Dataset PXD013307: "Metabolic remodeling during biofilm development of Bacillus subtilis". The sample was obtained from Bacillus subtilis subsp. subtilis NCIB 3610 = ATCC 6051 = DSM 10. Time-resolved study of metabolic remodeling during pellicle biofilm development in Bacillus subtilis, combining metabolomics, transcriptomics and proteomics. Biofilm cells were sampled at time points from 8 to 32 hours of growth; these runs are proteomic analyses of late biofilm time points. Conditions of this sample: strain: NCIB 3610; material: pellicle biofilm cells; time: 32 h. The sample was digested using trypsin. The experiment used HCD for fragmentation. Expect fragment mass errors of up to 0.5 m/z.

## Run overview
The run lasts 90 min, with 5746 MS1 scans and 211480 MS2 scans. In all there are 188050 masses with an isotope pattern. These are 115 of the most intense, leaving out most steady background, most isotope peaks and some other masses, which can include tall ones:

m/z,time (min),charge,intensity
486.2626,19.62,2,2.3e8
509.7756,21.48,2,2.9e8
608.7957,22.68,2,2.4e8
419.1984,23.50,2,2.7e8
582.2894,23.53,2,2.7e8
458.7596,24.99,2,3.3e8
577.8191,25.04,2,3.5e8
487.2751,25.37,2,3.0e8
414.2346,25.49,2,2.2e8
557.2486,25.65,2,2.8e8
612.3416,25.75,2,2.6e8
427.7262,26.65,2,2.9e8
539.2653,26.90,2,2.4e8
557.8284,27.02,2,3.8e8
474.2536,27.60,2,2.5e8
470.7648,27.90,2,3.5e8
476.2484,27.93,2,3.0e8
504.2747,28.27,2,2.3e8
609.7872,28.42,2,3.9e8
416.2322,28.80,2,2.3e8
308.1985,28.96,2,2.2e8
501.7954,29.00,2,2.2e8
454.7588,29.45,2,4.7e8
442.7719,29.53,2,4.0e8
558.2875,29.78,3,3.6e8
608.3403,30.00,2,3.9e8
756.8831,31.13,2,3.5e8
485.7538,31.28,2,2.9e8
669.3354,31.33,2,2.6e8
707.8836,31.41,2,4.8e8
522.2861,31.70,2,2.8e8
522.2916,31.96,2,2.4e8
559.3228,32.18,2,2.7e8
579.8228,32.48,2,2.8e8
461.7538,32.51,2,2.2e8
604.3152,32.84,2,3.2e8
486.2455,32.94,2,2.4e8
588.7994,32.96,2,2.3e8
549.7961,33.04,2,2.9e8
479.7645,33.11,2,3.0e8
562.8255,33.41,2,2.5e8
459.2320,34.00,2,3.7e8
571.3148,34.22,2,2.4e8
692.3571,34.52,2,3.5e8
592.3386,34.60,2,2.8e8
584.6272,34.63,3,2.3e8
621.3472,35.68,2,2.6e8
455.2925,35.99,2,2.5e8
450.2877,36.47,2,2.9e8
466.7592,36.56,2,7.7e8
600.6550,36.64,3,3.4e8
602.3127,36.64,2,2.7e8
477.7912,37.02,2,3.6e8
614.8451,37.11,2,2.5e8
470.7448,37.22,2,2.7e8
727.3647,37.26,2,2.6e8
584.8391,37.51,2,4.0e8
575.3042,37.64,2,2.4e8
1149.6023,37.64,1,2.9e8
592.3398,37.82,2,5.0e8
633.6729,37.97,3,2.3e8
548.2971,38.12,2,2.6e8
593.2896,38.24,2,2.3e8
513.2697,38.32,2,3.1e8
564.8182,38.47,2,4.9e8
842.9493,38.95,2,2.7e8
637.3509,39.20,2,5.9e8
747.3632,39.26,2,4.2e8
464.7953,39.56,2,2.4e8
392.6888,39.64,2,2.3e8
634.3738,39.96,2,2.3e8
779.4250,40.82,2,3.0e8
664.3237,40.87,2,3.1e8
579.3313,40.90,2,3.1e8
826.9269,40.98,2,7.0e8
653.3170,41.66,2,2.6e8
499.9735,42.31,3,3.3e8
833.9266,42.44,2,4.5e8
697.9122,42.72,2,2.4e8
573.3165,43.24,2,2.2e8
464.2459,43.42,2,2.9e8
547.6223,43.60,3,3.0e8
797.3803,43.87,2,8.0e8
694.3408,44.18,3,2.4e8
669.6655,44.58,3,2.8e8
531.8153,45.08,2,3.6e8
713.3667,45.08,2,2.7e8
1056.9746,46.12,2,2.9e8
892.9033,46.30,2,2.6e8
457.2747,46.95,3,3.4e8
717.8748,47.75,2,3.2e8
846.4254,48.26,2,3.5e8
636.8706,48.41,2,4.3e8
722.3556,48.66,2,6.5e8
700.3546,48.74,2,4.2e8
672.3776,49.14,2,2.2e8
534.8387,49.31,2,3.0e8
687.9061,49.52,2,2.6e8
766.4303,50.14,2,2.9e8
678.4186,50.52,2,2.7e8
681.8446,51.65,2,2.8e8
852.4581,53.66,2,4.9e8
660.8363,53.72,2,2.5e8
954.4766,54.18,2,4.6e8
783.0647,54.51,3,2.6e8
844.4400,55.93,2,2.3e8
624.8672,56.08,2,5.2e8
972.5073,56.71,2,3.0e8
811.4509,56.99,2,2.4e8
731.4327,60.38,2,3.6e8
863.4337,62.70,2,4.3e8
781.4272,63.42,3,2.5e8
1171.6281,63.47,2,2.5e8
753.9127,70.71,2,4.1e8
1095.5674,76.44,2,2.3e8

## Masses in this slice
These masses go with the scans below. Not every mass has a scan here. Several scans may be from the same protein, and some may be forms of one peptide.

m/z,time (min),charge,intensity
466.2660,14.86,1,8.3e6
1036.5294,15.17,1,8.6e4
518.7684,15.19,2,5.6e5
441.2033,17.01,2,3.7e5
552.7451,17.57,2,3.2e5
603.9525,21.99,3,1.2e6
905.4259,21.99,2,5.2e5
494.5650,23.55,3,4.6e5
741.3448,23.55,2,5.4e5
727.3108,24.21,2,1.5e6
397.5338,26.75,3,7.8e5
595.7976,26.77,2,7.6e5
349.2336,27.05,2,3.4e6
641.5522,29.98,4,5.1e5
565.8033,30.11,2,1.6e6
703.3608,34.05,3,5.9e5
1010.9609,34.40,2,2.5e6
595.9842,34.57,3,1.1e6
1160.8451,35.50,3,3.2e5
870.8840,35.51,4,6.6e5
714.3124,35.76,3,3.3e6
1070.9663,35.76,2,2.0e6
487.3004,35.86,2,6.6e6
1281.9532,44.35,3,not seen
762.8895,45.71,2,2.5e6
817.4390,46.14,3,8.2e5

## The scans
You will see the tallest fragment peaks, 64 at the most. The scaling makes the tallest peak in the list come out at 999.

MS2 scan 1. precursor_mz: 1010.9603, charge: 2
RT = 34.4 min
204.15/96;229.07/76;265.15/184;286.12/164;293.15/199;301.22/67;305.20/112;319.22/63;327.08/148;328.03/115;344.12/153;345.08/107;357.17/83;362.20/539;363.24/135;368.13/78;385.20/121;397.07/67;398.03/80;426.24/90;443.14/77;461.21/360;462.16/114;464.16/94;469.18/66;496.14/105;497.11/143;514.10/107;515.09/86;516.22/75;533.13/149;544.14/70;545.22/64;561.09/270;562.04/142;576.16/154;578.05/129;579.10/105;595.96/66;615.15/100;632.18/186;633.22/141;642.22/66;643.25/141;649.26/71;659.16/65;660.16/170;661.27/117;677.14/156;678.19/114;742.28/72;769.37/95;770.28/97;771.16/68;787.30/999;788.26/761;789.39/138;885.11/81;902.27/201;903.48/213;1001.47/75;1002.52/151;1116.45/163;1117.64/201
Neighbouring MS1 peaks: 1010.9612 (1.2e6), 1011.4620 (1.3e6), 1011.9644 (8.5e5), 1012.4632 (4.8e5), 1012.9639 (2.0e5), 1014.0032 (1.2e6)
Proposed peptide: YEGNNVVEDVDPNDVGTGK
Confidence in the match: 99%
Also possible: n/a
Ions assigned:
| m/z | ion |
|---|---|
| 787.30 | y8 |
| 362.20 | y4 |
| 461.21 | y5 |
| 561.09 | b5-NH3 |
| 902.27 | y9 |
| 293.15 | b2 |
| 265.15 | a2 |
| 660.16 | b6-NH3 |
| 1116.45 | y11 |
| 677.14 | b6 |
| 576.16 | y6 |
| 344.12 | y4-H2O |
| 363.24 | y4 isotope |
| 578.05 | b5 |
| 462.16 | y5 isotope |
| 305.20 | y3 |
| 770.28 | y8-NH3 or y15-H2O++ |
| 204.15 | y2 |
| 769.37 | y8-H2O |
| 464.16 | b4 |
| 1001.47 | y10 |
| 649.26 | a6 |
| 659.16 | b6-H2O |

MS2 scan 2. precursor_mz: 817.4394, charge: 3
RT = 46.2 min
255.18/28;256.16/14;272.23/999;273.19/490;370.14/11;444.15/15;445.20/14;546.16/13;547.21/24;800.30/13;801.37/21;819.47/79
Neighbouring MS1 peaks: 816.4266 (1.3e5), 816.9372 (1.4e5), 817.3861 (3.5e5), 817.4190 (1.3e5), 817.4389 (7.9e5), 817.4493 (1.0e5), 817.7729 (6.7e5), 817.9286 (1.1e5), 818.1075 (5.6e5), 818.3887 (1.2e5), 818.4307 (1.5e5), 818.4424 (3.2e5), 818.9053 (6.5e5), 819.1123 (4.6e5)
Proposed peptide: QTVVLGQSANDKPVYLTLTGMSK
Confidence in the match: 60%
Also possible: something else - 40%
Ions assigned:
| m/z | ion |
|---|---|
| 819.47 | y15++ |
| 801.37 | b15++ |

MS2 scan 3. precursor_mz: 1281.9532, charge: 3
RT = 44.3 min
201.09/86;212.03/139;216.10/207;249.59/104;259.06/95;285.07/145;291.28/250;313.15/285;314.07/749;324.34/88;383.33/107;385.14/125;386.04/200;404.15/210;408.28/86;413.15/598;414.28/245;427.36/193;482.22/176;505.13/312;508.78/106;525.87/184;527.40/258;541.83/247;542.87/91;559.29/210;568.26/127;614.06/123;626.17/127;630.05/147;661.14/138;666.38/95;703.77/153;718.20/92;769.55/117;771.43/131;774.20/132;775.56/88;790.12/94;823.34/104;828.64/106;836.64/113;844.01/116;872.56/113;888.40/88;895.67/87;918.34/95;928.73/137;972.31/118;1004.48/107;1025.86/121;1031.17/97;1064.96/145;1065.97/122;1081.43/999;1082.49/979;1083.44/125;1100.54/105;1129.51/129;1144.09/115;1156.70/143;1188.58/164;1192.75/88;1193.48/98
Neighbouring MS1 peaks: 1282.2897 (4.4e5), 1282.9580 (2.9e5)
Proposed peptide: ALEVLSQSTSAGTDHGYSSATQTVELEPNTTYTLSGK
Confidence in the match: 90%
Also possible: n/a
Ions assigned:
| m/z | ion |
|---|---|
| 1081.43 | y10 |
| 314.07 | b3 |
| 413.15 | b4 |
| 505.13 | y5 |
| 404.15 | y4 |
| 385.14 | a4 or y7++ |
| 1193.48 | y11-NH3 |

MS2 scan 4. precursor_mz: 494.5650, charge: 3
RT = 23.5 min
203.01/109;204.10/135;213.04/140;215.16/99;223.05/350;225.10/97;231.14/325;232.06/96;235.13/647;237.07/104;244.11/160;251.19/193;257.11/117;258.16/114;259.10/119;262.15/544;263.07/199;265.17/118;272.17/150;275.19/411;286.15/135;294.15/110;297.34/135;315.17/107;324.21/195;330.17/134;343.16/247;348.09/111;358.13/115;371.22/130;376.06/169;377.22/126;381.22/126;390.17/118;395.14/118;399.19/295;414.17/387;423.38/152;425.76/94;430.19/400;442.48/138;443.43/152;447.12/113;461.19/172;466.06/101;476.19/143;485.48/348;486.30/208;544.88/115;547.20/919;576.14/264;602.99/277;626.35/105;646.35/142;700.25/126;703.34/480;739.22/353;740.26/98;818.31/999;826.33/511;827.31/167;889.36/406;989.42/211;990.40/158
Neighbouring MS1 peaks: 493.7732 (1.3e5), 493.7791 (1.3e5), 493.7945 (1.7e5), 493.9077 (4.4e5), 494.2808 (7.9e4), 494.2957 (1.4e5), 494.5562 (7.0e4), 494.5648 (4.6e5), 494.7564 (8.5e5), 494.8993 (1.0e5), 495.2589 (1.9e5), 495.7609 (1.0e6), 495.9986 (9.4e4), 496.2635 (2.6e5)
Proposed peptide: ETYVYSYDADKK
Confidence in the match: 99%
Also possible: n/a
Ions assigned:
| m/z | ion |
|---|---|
| 547.20 | b9++ |
| 826.33 | y7 |
| 275.19 | y2 |
| 414.17 | y7++ |
| 739.22 | y6 |
| 231.14 | b2 or y4++ |
| 576.14 | y5 |
| 989.42 | y8 |
| 461.19 | y4 |
| 376.06 | b3-H2O |
| 827.31 | y7 isotope |
| 990.40 | y8 isotope |
| 213.04 | b2-H2O |
| 390.17 | y3 |
| 257.11 | y2-H2O |
| 544.88 | y9++ |
| 203.01 | a2 |
| 626.35 | y10++ |
| 740.26 | y6 isotope |

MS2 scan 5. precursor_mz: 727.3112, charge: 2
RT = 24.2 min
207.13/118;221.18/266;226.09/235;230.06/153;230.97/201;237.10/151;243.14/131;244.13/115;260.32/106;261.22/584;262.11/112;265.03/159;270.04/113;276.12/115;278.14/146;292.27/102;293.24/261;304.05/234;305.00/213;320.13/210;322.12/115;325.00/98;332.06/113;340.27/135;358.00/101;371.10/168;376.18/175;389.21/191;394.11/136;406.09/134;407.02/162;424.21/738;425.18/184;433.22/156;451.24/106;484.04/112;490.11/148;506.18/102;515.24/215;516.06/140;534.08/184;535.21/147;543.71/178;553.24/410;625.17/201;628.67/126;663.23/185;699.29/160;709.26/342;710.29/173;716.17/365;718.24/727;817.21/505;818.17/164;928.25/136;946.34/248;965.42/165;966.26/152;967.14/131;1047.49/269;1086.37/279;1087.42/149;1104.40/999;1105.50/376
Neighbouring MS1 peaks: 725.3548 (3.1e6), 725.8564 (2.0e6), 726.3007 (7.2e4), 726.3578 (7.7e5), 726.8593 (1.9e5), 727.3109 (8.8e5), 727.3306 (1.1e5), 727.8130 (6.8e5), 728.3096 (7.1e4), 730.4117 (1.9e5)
Proposed peptide: DAYGTETYEYNK
Confidence in the match: 99%
Also possible: n/a
Ions assigned:
| m/z | ion |
|---|---|
| 1104.40 | y9 |
| 424.21 | y3 |
| 718.24 | prec-H2O++ |
| 261.22 | y2 |
| 817.21 | y6 |
| 553.24 | y4 |
| 1105.50 | y9 isotope |
| 716.17 | y5 |
| 1047.49 | y8 |
| 946.34 | y7 |
| 389.21 | b4-H2O |
| 425.18 | y3 isotope |
| 818.17 | y6 isotope |
| 407.02 | b4 |
| 699.29 | y5-NH3 |
| 490.11 | b5-H2O |
| 406.09 | y3-H2O |
| 243.14 | y2-H2O |
| 322.12 | a3 |
| 332.06 | b3-H2O |

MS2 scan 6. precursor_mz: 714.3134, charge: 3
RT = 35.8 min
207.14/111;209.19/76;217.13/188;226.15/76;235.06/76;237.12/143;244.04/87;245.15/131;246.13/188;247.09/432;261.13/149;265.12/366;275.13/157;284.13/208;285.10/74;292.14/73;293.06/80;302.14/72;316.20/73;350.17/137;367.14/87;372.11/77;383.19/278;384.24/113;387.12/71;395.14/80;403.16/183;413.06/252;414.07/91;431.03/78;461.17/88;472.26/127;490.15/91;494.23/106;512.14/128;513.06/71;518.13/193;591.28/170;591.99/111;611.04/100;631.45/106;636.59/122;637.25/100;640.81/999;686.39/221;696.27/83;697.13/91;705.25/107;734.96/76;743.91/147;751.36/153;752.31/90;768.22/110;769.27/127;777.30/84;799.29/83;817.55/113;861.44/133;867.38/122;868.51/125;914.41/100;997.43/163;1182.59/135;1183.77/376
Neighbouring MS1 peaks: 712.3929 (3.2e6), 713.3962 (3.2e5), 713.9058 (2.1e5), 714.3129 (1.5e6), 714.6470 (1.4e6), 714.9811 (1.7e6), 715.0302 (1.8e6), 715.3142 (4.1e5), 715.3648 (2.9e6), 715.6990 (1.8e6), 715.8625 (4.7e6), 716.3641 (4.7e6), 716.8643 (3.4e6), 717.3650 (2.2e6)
Proposed peptide: EYQSFDVGDADHWTTQNK
Confidence in the match: 99%
Also possible: n/a
Ions assigned:
| m/z | ion |
|---|---|
| 265.12 | a2 |
| 686.39 | y12++ |
| 403.16 | b3-H2O |
| 591.28 | y5 |
| 275.13 | b2-H2O |
| 261.13 | y2 |
| 743.91 | y13++ |
| 472.26 | y4-H2O |
| 817.55 | y14++ or b14-H2O++ |
| 637.25 | b5-H2O or y11++ |
| 914.41 | y7 |
| 490.15 | y4 or b4-H2O |
| 244.04 | y2-NH3 |
| 777.30 | y6 |
| 293.06 | b2 |
| 372.11 | y3-NH3 |
| 734.96 | y13-H2O++ |

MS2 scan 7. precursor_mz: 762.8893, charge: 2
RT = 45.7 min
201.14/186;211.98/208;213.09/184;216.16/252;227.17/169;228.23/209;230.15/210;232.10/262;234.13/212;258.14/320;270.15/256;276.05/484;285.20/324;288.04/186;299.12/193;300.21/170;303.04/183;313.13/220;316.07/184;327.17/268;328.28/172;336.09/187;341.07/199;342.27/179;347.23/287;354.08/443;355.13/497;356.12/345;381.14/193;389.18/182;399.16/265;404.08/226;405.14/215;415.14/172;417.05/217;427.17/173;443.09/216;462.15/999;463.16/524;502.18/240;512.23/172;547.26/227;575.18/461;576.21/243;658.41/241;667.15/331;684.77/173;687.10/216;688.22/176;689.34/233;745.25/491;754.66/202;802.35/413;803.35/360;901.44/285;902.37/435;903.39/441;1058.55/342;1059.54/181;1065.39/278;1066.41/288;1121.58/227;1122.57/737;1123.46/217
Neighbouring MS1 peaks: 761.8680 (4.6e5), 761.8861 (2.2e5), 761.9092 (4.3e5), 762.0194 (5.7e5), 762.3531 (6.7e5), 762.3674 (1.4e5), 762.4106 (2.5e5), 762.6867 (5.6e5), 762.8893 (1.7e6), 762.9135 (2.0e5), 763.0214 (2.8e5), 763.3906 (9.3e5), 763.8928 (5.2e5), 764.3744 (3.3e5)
Proposed peptide: SSQTGYVNLIWEK
Confidence in the match: 99%
Also possible: n/a
Ions assigned:
| m/z | ion |
|---|---|
| 462.15 | y3 |
| 276.05 | y2 |
| 575.18 | y4 |
| 802.35 | y6 |
| 901.44 | y7 |
| 1121.58 | y9 |
| 404.08 | b4 |
| 443.09 | b5-H2O |
| 303.04 | b3 |

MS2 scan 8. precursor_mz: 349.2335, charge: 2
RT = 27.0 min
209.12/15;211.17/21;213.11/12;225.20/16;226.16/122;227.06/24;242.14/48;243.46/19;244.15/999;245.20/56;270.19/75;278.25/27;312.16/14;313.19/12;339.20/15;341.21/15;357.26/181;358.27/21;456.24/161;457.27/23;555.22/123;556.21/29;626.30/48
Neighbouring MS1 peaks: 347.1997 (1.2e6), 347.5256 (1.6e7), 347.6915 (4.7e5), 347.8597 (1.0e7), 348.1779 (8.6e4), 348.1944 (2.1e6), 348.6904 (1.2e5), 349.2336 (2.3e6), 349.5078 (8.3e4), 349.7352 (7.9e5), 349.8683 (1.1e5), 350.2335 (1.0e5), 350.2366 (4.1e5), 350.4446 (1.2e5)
Proposed peptide: AAVVIPK
Confidence in the match: 99%
Also possible: n/a
Ions assigned:
| m/z | ion |
|---|---|
| 244.15 | y2 |
| 357.26 | y3 |
| 456.24 | y4 |
| 555.22 | y5 |
| 226.16 | y2-H2O |
| 626.30 | y6 |
| 242.14 | b3 |
| 556.21 | y5 isotope |
| 278.25 | y5++ |
| 457.27 | y4 isotope |
| 358.27 | y3 isotope |
| 341.21 | b4 |

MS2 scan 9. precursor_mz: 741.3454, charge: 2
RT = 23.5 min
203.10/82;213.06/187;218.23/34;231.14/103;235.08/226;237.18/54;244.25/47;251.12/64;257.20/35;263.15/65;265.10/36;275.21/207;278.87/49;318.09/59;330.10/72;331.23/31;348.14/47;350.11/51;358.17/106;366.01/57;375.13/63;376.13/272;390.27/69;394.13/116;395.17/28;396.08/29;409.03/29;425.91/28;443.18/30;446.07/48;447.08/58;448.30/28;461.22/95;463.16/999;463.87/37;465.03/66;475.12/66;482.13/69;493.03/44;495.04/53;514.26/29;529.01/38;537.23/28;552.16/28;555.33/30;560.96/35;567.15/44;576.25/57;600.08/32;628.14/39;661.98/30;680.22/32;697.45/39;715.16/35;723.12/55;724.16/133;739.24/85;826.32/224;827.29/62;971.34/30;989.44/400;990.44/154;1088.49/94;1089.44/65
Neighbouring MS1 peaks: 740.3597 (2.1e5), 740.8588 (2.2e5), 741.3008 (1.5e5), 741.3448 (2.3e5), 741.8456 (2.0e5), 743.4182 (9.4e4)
The same neutral mass as scan 4, at another charge and at about the same time. Shared peaks include that scan's y2, y3, y4, y5, y6, y7 and y8.
Proposed peptide: ETYVYSYDADKK
Confidence in the match: 99%
Also possible: n/a
Ions assigned:
| m/z | ion |
|---|---|
| 989.44 | y8 |
| 376.13 | b3-H2O |
| 826.32 | y7 |
| 275.21 | y2 |
| 213.06 | b2-H2O |
| 990.44 | y8 isotope |
| 394.13 | b3 |
| 231.14 | b2 |
| 461.22 | y4 |
| 1088.49 | y9 |
| 739.24 | y6 |
| 203.10 | a2 |
| 390.27 | y3 |
| 475.12 | b4-H2O |
| 1089.44 | y9 isotope |
| 827.29 | y7 isotope |
| 576.25 | y5 |
| 257.20 | y2-H2O |
| 971.34 | y8-H2O |
| 443.18 | y4-H2O |
| 395.17 | b3 isotope |

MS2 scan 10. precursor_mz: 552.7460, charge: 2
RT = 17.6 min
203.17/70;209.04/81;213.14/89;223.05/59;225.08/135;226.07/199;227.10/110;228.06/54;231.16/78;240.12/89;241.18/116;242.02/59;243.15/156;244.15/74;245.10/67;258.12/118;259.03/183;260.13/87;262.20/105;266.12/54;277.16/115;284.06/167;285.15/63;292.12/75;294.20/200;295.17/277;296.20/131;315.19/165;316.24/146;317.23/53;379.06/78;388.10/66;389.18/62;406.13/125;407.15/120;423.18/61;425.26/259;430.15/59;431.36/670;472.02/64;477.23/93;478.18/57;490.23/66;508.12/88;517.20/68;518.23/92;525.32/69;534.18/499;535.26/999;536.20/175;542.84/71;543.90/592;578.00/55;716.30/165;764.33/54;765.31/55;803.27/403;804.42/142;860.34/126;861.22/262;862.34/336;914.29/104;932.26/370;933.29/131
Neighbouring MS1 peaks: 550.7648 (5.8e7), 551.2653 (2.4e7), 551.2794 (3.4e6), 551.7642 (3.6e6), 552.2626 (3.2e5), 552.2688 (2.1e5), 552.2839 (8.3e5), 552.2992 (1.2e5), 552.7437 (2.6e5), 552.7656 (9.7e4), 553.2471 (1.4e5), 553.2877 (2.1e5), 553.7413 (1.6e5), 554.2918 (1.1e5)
Proposed peptide: ATESYQYDK
Confidence in the match: 99%
Also possible: n/a
Ions assigned:
| m/z | ion |
|---|---|
| 543.90 | prec-H2O++ |
| 534.18 | b5-H2O |
| 803.27 | y6 |
| 932.26 | y7 |
| 425.26 | y3 |
| 284.06 | b3-H2O |
| 716.30 | y5 |
| 804.42 | y6 isotope |
| 933.29 | y7 isotope |
| 277.16 | y4++ |
| 262.20 | y2 |
| 914.29 | y7-H2O |
| 517.20 | y8++ |

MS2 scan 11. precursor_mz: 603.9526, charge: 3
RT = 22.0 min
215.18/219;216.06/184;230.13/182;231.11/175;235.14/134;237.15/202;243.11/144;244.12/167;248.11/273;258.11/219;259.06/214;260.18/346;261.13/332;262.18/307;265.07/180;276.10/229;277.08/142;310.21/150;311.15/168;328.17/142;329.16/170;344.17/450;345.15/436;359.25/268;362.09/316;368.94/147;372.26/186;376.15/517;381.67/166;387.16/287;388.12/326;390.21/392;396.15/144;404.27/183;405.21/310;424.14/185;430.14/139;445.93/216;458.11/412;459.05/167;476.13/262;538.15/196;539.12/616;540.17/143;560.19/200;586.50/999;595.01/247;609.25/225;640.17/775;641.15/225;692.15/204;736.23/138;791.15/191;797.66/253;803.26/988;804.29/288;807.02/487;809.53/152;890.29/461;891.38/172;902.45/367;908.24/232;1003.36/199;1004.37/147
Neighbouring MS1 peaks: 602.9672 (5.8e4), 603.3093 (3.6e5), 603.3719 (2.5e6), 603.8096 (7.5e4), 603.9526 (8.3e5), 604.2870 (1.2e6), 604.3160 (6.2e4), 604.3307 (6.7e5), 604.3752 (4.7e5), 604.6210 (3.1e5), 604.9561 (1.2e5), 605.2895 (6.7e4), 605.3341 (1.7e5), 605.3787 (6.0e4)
Proposed peptide: VVDGHNNATVYTYNDK
Confidence in the match: 99%
Also possible: n/a
Ions assigned:
| m/z | ion |
|---|---|
| 803.26 | y6 |
| 640.17 | y5 |
| 539.12 | y4 |
| 376.15 | y3 |
| 902.45 | y7 |
| 804.29 | y6 isotope |
| 595.01 | y10++ |
| 908.24 | b9 |
| 641.15 | y5 isotope |
| 1003.36 | y8 |
| 538.15 | y9++ or y14+++ |
| 404.27 | b8++ |
| 244.12 | y2-H2O |
| 1004.37 | y8 isotope |
| 540.17 | y4 isotope |
| 736.23 | b7 |

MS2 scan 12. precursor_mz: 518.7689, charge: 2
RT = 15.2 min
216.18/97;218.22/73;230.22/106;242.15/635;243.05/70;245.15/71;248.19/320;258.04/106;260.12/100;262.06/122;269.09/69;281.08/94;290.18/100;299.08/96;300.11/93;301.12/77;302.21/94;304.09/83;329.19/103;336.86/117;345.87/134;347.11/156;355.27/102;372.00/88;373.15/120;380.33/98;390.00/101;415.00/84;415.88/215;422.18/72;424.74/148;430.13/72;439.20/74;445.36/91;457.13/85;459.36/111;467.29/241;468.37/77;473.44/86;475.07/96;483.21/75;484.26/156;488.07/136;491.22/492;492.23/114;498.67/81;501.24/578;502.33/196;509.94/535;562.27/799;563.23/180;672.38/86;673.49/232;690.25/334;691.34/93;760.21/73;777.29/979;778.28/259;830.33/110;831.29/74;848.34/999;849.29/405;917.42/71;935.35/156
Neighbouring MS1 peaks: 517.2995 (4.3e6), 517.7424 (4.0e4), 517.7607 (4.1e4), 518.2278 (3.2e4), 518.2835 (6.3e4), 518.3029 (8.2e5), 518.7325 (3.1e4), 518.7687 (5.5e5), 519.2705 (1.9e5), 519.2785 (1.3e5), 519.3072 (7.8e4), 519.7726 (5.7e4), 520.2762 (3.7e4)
Proposed peptide: TSASQAGSVTK
Confidence in the match: 99%
Also possible: n/a
Ions assigned:
| m/z | ion |
|---|---|
| 848.34 | y9 |
| 777.29 | y8 |
| 562.27 | y6 |
| 509.94 | prec-H2O++ |
| 491.22 | y5 |
| 849.29 | y9 isotope |
| 690.25 | y7 or b8 |
| 248.19 | y2 |
| 778.28 | y8 isotope |
| 563.23 | y6 isotope |
| 935.35 | y10 |
| 347.11 | b4 or y3 |
| 424.74 | y9++ |
| 492.23 | y5 isotope |
| 830.33 | y9-H2O |
| 329.19 | y3-H2O or b4-H2O |
| 260.12 | b3 |
| 475.07 | b5 |
| 457.13 | b5-H2O |
| 760.21 | y8-NH3 |
| 917.42 | y10-H2O |

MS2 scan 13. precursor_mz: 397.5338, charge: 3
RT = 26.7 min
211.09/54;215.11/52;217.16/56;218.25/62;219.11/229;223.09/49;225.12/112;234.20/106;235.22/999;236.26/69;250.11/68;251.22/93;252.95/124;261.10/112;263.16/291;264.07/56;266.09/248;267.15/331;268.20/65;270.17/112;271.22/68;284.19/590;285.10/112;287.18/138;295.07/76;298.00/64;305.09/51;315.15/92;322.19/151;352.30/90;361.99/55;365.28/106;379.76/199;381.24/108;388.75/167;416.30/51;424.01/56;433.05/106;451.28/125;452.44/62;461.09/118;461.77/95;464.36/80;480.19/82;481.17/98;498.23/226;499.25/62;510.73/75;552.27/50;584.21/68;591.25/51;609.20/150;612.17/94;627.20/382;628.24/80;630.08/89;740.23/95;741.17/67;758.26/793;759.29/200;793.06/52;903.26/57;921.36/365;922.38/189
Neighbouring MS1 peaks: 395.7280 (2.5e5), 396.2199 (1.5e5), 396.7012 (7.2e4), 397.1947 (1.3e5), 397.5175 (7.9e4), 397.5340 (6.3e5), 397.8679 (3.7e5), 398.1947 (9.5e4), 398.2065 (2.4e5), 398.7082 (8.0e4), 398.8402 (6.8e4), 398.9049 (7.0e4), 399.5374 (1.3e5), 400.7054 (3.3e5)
Proposed peptide: AVVYMEVDHK
Confidence in the match: 99%
Also possible: n/a
Ions assigned:
| m/z | ion |
|---|---|
| 758.26 | y6 |
| 284.19 | y2 |
| 627.20 | y5 |
| 921.36 | y7 |
| 267.15 | y2-NH3 |
| 266.09 | y2-H2O |
| 498.23 | y4 |
| 759.29 | y6 isotope |
| 379.76 | y6++ |
| 922.38 | y7 isotope |
| 461.09 | y7++ |
| 270.17 | b3 |
| 481.17 | y4-NH3 |
| 480.19 | y4-H2O |
| 628.24 | y5 isotope |
| 510.73 | y8++ |
| 499.25 | y4 isotope |
| 305.09 | y5-H2O++ |

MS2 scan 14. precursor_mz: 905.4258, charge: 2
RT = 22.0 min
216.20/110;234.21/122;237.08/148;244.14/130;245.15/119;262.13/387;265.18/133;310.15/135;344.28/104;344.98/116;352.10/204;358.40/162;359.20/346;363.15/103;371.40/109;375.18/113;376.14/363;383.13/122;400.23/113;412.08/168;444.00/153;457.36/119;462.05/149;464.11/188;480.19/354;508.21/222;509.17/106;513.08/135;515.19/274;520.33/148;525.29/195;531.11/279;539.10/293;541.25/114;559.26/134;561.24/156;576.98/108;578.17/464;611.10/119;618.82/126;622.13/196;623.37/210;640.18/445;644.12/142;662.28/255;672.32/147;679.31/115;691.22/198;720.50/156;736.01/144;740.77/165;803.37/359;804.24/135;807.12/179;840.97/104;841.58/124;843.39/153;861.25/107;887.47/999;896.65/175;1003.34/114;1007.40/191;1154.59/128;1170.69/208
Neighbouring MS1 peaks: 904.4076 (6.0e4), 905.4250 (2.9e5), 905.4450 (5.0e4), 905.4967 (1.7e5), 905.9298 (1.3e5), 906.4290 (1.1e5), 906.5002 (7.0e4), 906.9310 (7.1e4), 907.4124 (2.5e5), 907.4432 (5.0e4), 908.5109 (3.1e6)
The same neutral mass as scan 11, in a different charge state and at about the same time. Recurring here: scan 11's y3, y4, y5, y6 and y8.
Proposed peptide: VVDGHNNATVYTYNDK
Confidence in the match: 99%
Also possible: n/a
Ions assigned:
| m/z | ion |
|---|---|
| 640.18 | y5 |
| 262.13 | y2 |
| 376.14 | y3 |
| 803.37 | y6 |
| 480.19 | a5 |
| 539.10 | y4 |
| 508.21 | b5 |
| 1170.69 | b11 |
| 622.13 | b6 or y5-H2O |
| 1007.40 | b10 |
| 807.12 | b8 |
| 896.65 | prec-H2O++ |
| 720.50 | y12++ |
| 804.24 | y6 isotope |
| 244.14 | y2-H2O |
| 1003.34 | y8 |

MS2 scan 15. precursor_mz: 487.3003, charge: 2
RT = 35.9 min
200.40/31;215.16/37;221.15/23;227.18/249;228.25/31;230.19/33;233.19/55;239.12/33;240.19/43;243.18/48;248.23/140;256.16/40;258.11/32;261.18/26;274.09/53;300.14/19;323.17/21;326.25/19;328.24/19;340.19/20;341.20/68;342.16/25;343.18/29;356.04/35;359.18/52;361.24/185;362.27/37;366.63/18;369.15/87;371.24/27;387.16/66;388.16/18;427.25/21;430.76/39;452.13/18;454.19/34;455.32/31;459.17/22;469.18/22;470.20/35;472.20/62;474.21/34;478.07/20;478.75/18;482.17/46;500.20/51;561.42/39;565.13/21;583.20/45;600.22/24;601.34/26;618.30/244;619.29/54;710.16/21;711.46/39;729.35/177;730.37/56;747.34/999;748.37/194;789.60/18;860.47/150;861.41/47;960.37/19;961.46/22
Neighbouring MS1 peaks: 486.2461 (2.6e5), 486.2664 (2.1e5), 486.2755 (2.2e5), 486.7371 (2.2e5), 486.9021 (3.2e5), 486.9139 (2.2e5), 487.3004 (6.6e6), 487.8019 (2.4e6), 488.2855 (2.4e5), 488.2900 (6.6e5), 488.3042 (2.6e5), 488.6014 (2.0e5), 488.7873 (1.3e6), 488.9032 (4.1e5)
Proposed peptide: LIEGSLLTK
Confidence in the match: 99%
Also possible: n/a
Ions assigned:
| m/z | ion |
|---|---|
| 747.34 | y7 |
| 227.18 | b2 |
| 618.30 | y6 |
| 748.37 | y7 isotope |
| 361.24 | y3 |
| 729.35 | y7-H2O |
| 860.47 | y8 |
| 248.23 | y2 |
| 472.20 | a5 |
| 619.29 | y6 isotope |
| 500.20 | b5 |
| 861.41 | y8 isotope |
| 482.17 | b5-H2O |
| 430.76 | y8++ |
| 561.42 | y5 |
| 362.27 | y3 isotope |
| 474.21 | y4 |
| 230.19 | y2-H2O |
| 343.18 | y3-H2O |
| 601.34 | y6-NH3 |

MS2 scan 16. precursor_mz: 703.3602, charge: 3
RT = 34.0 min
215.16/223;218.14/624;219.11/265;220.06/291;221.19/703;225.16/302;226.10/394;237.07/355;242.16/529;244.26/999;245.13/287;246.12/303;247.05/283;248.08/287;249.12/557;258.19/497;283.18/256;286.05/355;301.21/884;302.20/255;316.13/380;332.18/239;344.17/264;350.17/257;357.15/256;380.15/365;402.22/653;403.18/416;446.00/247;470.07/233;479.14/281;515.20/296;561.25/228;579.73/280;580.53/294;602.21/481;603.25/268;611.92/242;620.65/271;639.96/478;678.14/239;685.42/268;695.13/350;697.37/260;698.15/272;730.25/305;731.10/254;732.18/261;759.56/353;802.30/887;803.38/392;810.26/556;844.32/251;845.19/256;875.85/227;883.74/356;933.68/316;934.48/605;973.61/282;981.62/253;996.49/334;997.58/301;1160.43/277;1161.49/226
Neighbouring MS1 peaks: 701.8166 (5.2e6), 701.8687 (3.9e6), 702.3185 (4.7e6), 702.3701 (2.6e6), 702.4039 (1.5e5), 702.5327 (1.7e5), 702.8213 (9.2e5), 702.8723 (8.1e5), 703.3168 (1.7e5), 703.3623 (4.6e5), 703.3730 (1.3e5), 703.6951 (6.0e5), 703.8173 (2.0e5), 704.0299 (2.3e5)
Proposed peptide: KLTFTYDENGHVTSITGPK
Confidence in the match: 99%
Also possible: n/a
Ions assigned:
| m/z | ion |
|---|---|
| 244.26 | y2 |
| 802.30 | y8 |
| 301.21 | y3 |
| 402.22 | y4 |
| 810.26 | y15++ |
| 242.16 | b2 |
| 258.19 | y5++ |
| 602.21 | y6 |
| 226.10 | y2-H2O |
| 803.38 | y8 isotope |
| 883.74 | y16++ |
| 759.56 | y14++ |
| 996.49 | y10 |
| 246.12 | b4++ |
| 225.16 | b2-NH3 |
| 515.20 | y5 |
| 620.65 | y12++ |
| 685.42 | y7-H2O |
| 697.37 | prec-H2O+++ |
| 283.18 | y3-H2O |
| 981.62 | b18++ or y18-H2O++ |
| 678.14 | y13++ |

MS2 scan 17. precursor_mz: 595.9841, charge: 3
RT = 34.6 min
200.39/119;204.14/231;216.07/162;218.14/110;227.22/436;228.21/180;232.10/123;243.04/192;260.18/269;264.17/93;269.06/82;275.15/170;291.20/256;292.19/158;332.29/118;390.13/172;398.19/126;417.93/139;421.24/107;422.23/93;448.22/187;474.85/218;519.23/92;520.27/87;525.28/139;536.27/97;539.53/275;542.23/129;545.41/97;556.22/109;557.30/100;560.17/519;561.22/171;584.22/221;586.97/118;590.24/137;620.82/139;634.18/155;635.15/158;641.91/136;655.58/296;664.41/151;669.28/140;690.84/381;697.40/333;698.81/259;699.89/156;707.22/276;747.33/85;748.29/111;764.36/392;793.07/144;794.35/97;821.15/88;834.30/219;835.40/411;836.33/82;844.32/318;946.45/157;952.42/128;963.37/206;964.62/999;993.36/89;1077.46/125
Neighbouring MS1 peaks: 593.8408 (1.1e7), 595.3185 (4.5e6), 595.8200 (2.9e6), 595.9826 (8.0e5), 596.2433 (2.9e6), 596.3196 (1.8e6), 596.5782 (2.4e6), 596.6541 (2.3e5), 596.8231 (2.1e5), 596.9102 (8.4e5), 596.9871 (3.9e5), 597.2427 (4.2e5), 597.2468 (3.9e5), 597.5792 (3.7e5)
Proposed peptide: RIQWIHNEYSALAGK
Confidence in the match: 99%
Also possible: n/a
Ions assigned:
| m/z | ion |
|---|---|
| 690.84 | b11-H2O++ |
| 697.40 | b5 |
| 539.53 | b8++ |
| 204.14 | y2 |
| 584.22 | b4 |
| 474.85 | b7++ |
| 275.15 | y3 |
| 664.41 | b10++ |
| 417.93 | b6++ |
| 620.82 | b9++ |
| 590.24 | prec-H2O+++ |
| 952.42 | y9 |
| 398.19 | b3 |
| 1077.46 | b8 |
| 545.41 | y10++ |

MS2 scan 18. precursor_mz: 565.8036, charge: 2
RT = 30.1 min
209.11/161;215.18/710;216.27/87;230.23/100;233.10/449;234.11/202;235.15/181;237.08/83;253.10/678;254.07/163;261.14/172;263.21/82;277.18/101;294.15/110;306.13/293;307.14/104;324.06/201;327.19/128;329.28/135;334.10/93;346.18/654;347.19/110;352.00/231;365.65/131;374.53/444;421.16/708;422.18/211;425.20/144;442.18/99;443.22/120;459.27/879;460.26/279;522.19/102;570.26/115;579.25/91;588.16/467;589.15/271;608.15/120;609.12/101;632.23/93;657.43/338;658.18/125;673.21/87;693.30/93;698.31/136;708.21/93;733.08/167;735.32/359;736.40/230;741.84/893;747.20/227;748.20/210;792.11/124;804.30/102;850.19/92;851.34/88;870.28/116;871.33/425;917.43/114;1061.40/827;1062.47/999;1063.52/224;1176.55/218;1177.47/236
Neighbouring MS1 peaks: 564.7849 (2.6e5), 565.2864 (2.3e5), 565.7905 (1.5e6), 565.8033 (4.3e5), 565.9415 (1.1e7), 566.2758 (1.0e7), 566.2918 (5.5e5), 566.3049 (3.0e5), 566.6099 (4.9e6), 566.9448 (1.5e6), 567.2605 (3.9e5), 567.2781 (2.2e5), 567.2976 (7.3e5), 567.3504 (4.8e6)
Proposed peptide: TLLMTQPNGR
Confidence in the match: 90%
Also possible: n/a
Ions assigned:
| m/z | ion |
|---|---|
| 459.27 | b4 |
| 215.18 | b2 |
| 346.18 | y3 |
| 460.26 | b4 isotope |
| 425.20 | y4-H2O |
| 443.22 | y4 |

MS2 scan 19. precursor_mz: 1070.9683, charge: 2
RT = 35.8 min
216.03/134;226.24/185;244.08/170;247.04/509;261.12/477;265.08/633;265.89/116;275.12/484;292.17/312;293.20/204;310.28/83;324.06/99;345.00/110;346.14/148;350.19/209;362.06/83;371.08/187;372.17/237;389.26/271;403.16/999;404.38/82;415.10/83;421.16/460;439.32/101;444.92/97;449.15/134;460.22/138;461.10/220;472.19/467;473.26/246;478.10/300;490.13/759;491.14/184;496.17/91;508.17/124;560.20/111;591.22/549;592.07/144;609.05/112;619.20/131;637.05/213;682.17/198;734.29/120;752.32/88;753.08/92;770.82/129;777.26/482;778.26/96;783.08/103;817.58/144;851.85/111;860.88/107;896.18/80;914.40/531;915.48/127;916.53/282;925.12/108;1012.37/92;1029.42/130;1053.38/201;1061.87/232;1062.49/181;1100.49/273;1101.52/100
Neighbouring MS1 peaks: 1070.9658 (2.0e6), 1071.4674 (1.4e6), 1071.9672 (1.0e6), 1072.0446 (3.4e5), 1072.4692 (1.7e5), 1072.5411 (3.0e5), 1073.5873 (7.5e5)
The same neutral mass as scan 6, in a different charge state and at about the same time. The peaks in common include scan 6's y2, y5, y6 and y7.
Proposed peptide: EYQSFDVGDADHWTTQNK
Confidence in the match: 99%
Also possible: n/a
Ions assigned:
| m/z | ion |
|---|---|
| 403.16 | b3-H2O |
| 490.13 | y4 or b4-H2O |
| 265.08 | a2 |
| 591.22 | y5 |
| 914.40 | y7 |
| 275.12 | b2-H2O |
| 777.26 | y6 |
| 261.12 | y2 |
| 421.16 | b3 |
| 1100.49 | y9 |
| 389.26 | y3 |
| 372.17 | y3-NH3 |
| 1061.87 | prec-H2O++ |
| 637.05 | y11++ or b5-H2O |
| 371.08 | y3-H2O |
| 244.08 | y2-NH3 |
| 592.07 | y5 isotope |
| 1029.42 | y8 |
| 915.48 | y7 isotope |
| 508.17 | b4 |
| 925.12 | y16++ |
| 860.88 | y15++ |
| 1101.52 | y9 isotope |
| 778.26 | y6 isotope |
| 1012.37 | y8-NH3 |
| 752.32 | b6-H2O |

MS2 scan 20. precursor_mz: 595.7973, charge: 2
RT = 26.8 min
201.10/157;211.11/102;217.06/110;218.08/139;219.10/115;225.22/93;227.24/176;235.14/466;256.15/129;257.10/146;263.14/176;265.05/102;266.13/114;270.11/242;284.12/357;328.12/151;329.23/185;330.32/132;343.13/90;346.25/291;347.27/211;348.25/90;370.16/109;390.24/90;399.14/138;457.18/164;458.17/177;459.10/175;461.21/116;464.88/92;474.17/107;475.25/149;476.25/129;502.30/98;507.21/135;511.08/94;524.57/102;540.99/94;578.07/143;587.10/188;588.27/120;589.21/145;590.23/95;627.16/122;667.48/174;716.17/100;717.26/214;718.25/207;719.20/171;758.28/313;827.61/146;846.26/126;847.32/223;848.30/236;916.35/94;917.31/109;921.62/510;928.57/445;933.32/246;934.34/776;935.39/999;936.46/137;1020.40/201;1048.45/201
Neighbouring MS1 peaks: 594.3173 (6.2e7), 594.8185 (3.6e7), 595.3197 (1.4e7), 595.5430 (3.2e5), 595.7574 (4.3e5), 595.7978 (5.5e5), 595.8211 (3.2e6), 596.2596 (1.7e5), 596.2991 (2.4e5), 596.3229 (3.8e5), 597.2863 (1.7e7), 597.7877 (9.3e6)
Same neutral mass as scan 13, in a different charge state and at about the same time. The peaks in common include scan 13's b3, y2, y5, y6 and y7++.
Proposed peptide: AVVYMEVDHK
Confidence in the match: 90%
Also possible: n/a
Ions assigned:
| m/z | ion |
|---|---|
| 284.12 | y2 |
| 758.28 | y6 |
| 270.11 | b3 |
| 1020.40 | y8 |
| 399.14 | y3 |
| 627.16 | y5 |
| 461.21 | y7++ |
| 266.13 | y2-H2O |

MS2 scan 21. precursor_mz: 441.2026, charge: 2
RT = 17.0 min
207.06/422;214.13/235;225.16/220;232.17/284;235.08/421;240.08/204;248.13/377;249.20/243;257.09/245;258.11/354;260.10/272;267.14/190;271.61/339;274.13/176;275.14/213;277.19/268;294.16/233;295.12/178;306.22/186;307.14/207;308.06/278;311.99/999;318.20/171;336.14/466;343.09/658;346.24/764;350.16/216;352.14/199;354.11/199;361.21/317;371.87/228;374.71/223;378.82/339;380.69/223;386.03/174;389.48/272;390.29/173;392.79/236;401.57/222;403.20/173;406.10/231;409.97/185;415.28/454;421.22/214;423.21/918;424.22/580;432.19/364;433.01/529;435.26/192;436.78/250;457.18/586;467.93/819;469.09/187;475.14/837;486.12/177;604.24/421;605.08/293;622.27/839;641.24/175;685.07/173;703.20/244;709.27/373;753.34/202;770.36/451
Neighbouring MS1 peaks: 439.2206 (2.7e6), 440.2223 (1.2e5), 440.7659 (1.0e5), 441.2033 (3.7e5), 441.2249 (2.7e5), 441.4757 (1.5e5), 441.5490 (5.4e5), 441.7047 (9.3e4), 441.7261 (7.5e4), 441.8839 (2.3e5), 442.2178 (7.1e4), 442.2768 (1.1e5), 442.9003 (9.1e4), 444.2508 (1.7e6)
Proposed peptide: DGSFEAQK
Confidence in the match: 75%
Also possible: something else - 25%
Ions assigned:
| m/z | ion |
|---|---|
| 622.27 | y5 |
| 475.14 | y4 |
| 346.24 | y3 |
| 709.27 | y6 |
| 432.19 | prec-H2O++ |
| 232.17 | a3 |
| 260.10 | b3 |
| 257.09 | y2-H2O |
| 275.14 | y2 |

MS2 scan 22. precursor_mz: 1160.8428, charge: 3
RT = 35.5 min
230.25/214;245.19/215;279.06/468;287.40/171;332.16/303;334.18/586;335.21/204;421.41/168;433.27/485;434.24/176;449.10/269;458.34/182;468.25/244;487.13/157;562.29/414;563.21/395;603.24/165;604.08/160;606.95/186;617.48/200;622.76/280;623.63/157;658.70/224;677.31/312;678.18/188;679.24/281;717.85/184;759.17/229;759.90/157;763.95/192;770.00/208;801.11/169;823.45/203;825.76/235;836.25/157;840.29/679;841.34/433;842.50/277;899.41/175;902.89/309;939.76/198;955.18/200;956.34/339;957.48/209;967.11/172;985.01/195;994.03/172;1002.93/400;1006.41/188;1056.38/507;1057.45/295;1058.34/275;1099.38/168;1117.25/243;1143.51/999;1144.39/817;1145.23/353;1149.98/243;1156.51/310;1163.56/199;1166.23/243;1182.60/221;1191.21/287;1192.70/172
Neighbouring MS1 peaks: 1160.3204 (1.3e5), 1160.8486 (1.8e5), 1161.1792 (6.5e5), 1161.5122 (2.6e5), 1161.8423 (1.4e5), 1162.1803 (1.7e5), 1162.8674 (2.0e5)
Proposed peptide: STYDSNGNYVTKEEDELGYATSTDYDETGKK
Confidence in the match: 90%
Also possible: n/a
Ions assigned:
| m/z | ion |
|---|---|
| 1143.51 | y10 |
| 1144.39 | y10 isotope |
| 840.29 | y7 |
| 1056.38 | y9 |
| 433.27 | y4 |
| 841.34 | y7 isotope |
| 562.29 | y5 |
| 677.31 | y6 |
| 332.16 | y3 |
| 1057.45 | y9 isotope |
| 622.76 | y11++ |
| 449.10 | b4-H2O |
| 434.24 | y4 isotope |

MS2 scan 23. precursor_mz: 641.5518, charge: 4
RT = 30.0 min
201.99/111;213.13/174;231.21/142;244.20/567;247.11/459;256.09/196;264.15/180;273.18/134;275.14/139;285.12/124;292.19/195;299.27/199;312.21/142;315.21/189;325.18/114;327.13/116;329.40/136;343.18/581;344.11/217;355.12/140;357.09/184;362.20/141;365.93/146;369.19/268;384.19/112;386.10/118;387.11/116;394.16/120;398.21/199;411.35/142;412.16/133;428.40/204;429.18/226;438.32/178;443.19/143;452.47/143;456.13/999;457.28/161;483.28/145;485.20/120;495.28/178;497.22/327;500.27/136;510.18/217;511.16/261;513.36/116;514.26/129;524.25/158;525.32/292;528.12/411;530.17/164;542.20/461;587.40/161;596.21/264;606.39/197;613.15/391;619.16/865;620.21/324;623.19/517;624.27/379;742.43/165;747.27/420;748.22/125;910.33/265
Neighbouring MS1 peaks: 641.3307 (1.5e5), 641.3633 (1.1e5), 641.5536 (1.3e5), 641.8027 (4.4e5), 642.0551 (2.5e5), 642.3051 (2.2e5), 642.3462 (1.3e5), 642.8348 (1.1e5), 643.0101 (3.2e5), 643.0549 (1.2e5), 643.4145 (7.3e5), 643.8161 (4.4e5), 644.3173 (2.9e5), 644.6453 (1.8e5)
Proposed peptide: QYSANSTEAKPVFTEYQYSGHR
Confidence in the match: 90%
Also possible: n/a
Ions assigned:
| m/z | ion |
|---|---|
| 456.13 | y4 |
| 619.16 | y5 |
| 747.27 | y6 |
| 620.21 | y5 isotope |
| 369.19 | y3 |
| 910.33 | y7 |
| 742.43 | y12++ |
| 457.28 | y4 isotope |
| 312.21 | y2 |
| 748.22 | y6 isotope |

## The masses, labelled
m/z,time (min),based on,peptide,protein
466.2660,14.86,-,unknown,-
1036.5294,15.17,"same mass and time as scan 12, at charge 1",TSASQAGSVTK,wapA
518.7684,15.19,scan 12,TSASQAGSVTK,wapA
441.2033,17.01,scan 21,DGSFEAQK (uncertain),"wapA, if the peptide is right"
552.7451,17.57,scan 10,ATESYQYDK,wapA
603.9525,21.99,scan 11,VVDGHNNATVYTYNDK,wapA
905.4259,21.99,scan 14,VVDGHNNATVYTYNDK,wapA
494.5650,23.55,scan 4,ETYVYSYDADKK,wapA
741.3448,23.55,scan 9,ETYVYSYDADKK,wapA
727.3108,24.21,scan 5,DAYGTETYEYNK,wapA
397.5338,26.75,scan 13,AVVYMEVDHK,wapA
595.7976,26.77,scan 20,AVVYMEVDHK,wapA
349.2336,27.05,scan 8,AAVVIPK,wapA
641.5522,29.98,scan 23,QYSANSTEAKPVFTEYQYSGHR,wapA
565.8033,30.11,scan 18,TLLMTQPNGR,wapA
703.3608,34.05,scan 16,KLTFTYDENGHVTSITGPK,wapA
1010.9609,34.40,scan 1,YEGNNVVEDVDPNDVGTGK,wapA
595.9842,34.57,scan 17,RIQWIHNEYSALAGK,wapA
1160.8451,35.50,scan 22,STYDSNGNYVTKEEDELGYATSTDYDETGKK,wapA
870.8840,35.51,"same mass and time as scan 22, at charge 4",STYDSNGNYVTKEEDELGYATSTDYDETGKK,wapA
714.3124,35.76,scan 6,EYQSFDVGDADHWTTQNK,wapA
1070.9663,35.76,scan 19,EYQSFDVGDADHWTTQNK,wapA
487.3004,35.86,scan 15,LIEGSLLTK,wapA
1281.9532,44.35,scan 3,ALEVLSQSTSAGTDHGYSSATQTVELEPNTTYTLSGK,wapA
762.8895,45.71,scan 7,SSQTGYVNLIWEK,wapA
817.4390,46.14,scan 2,QTVVLGQSANDKPVYLTLTGMSK (uncertain),"wapA, if the peptide is right"

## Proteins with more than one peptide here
- Scans 1, 3, 4, 5, 6, 7, 8, 9, 10, 11, 12, 13, 14, 15, 16, 17, 18, 19, 20, 22 and 23: 17 peptides of tRNA nuclease WapA (wapA, Q07833). These scans cover residues 766-778, 794-811, 1020-1035, 1048-1066, 1103-1124, 1134-1155, 1185-1212, 1221-1232, 1330-1366, 1389-1403, 1422-1431, 1494-1504, 1569-1575 and 1603-1642 of its 2334 residues. Scans 2 and 21 may belong here too.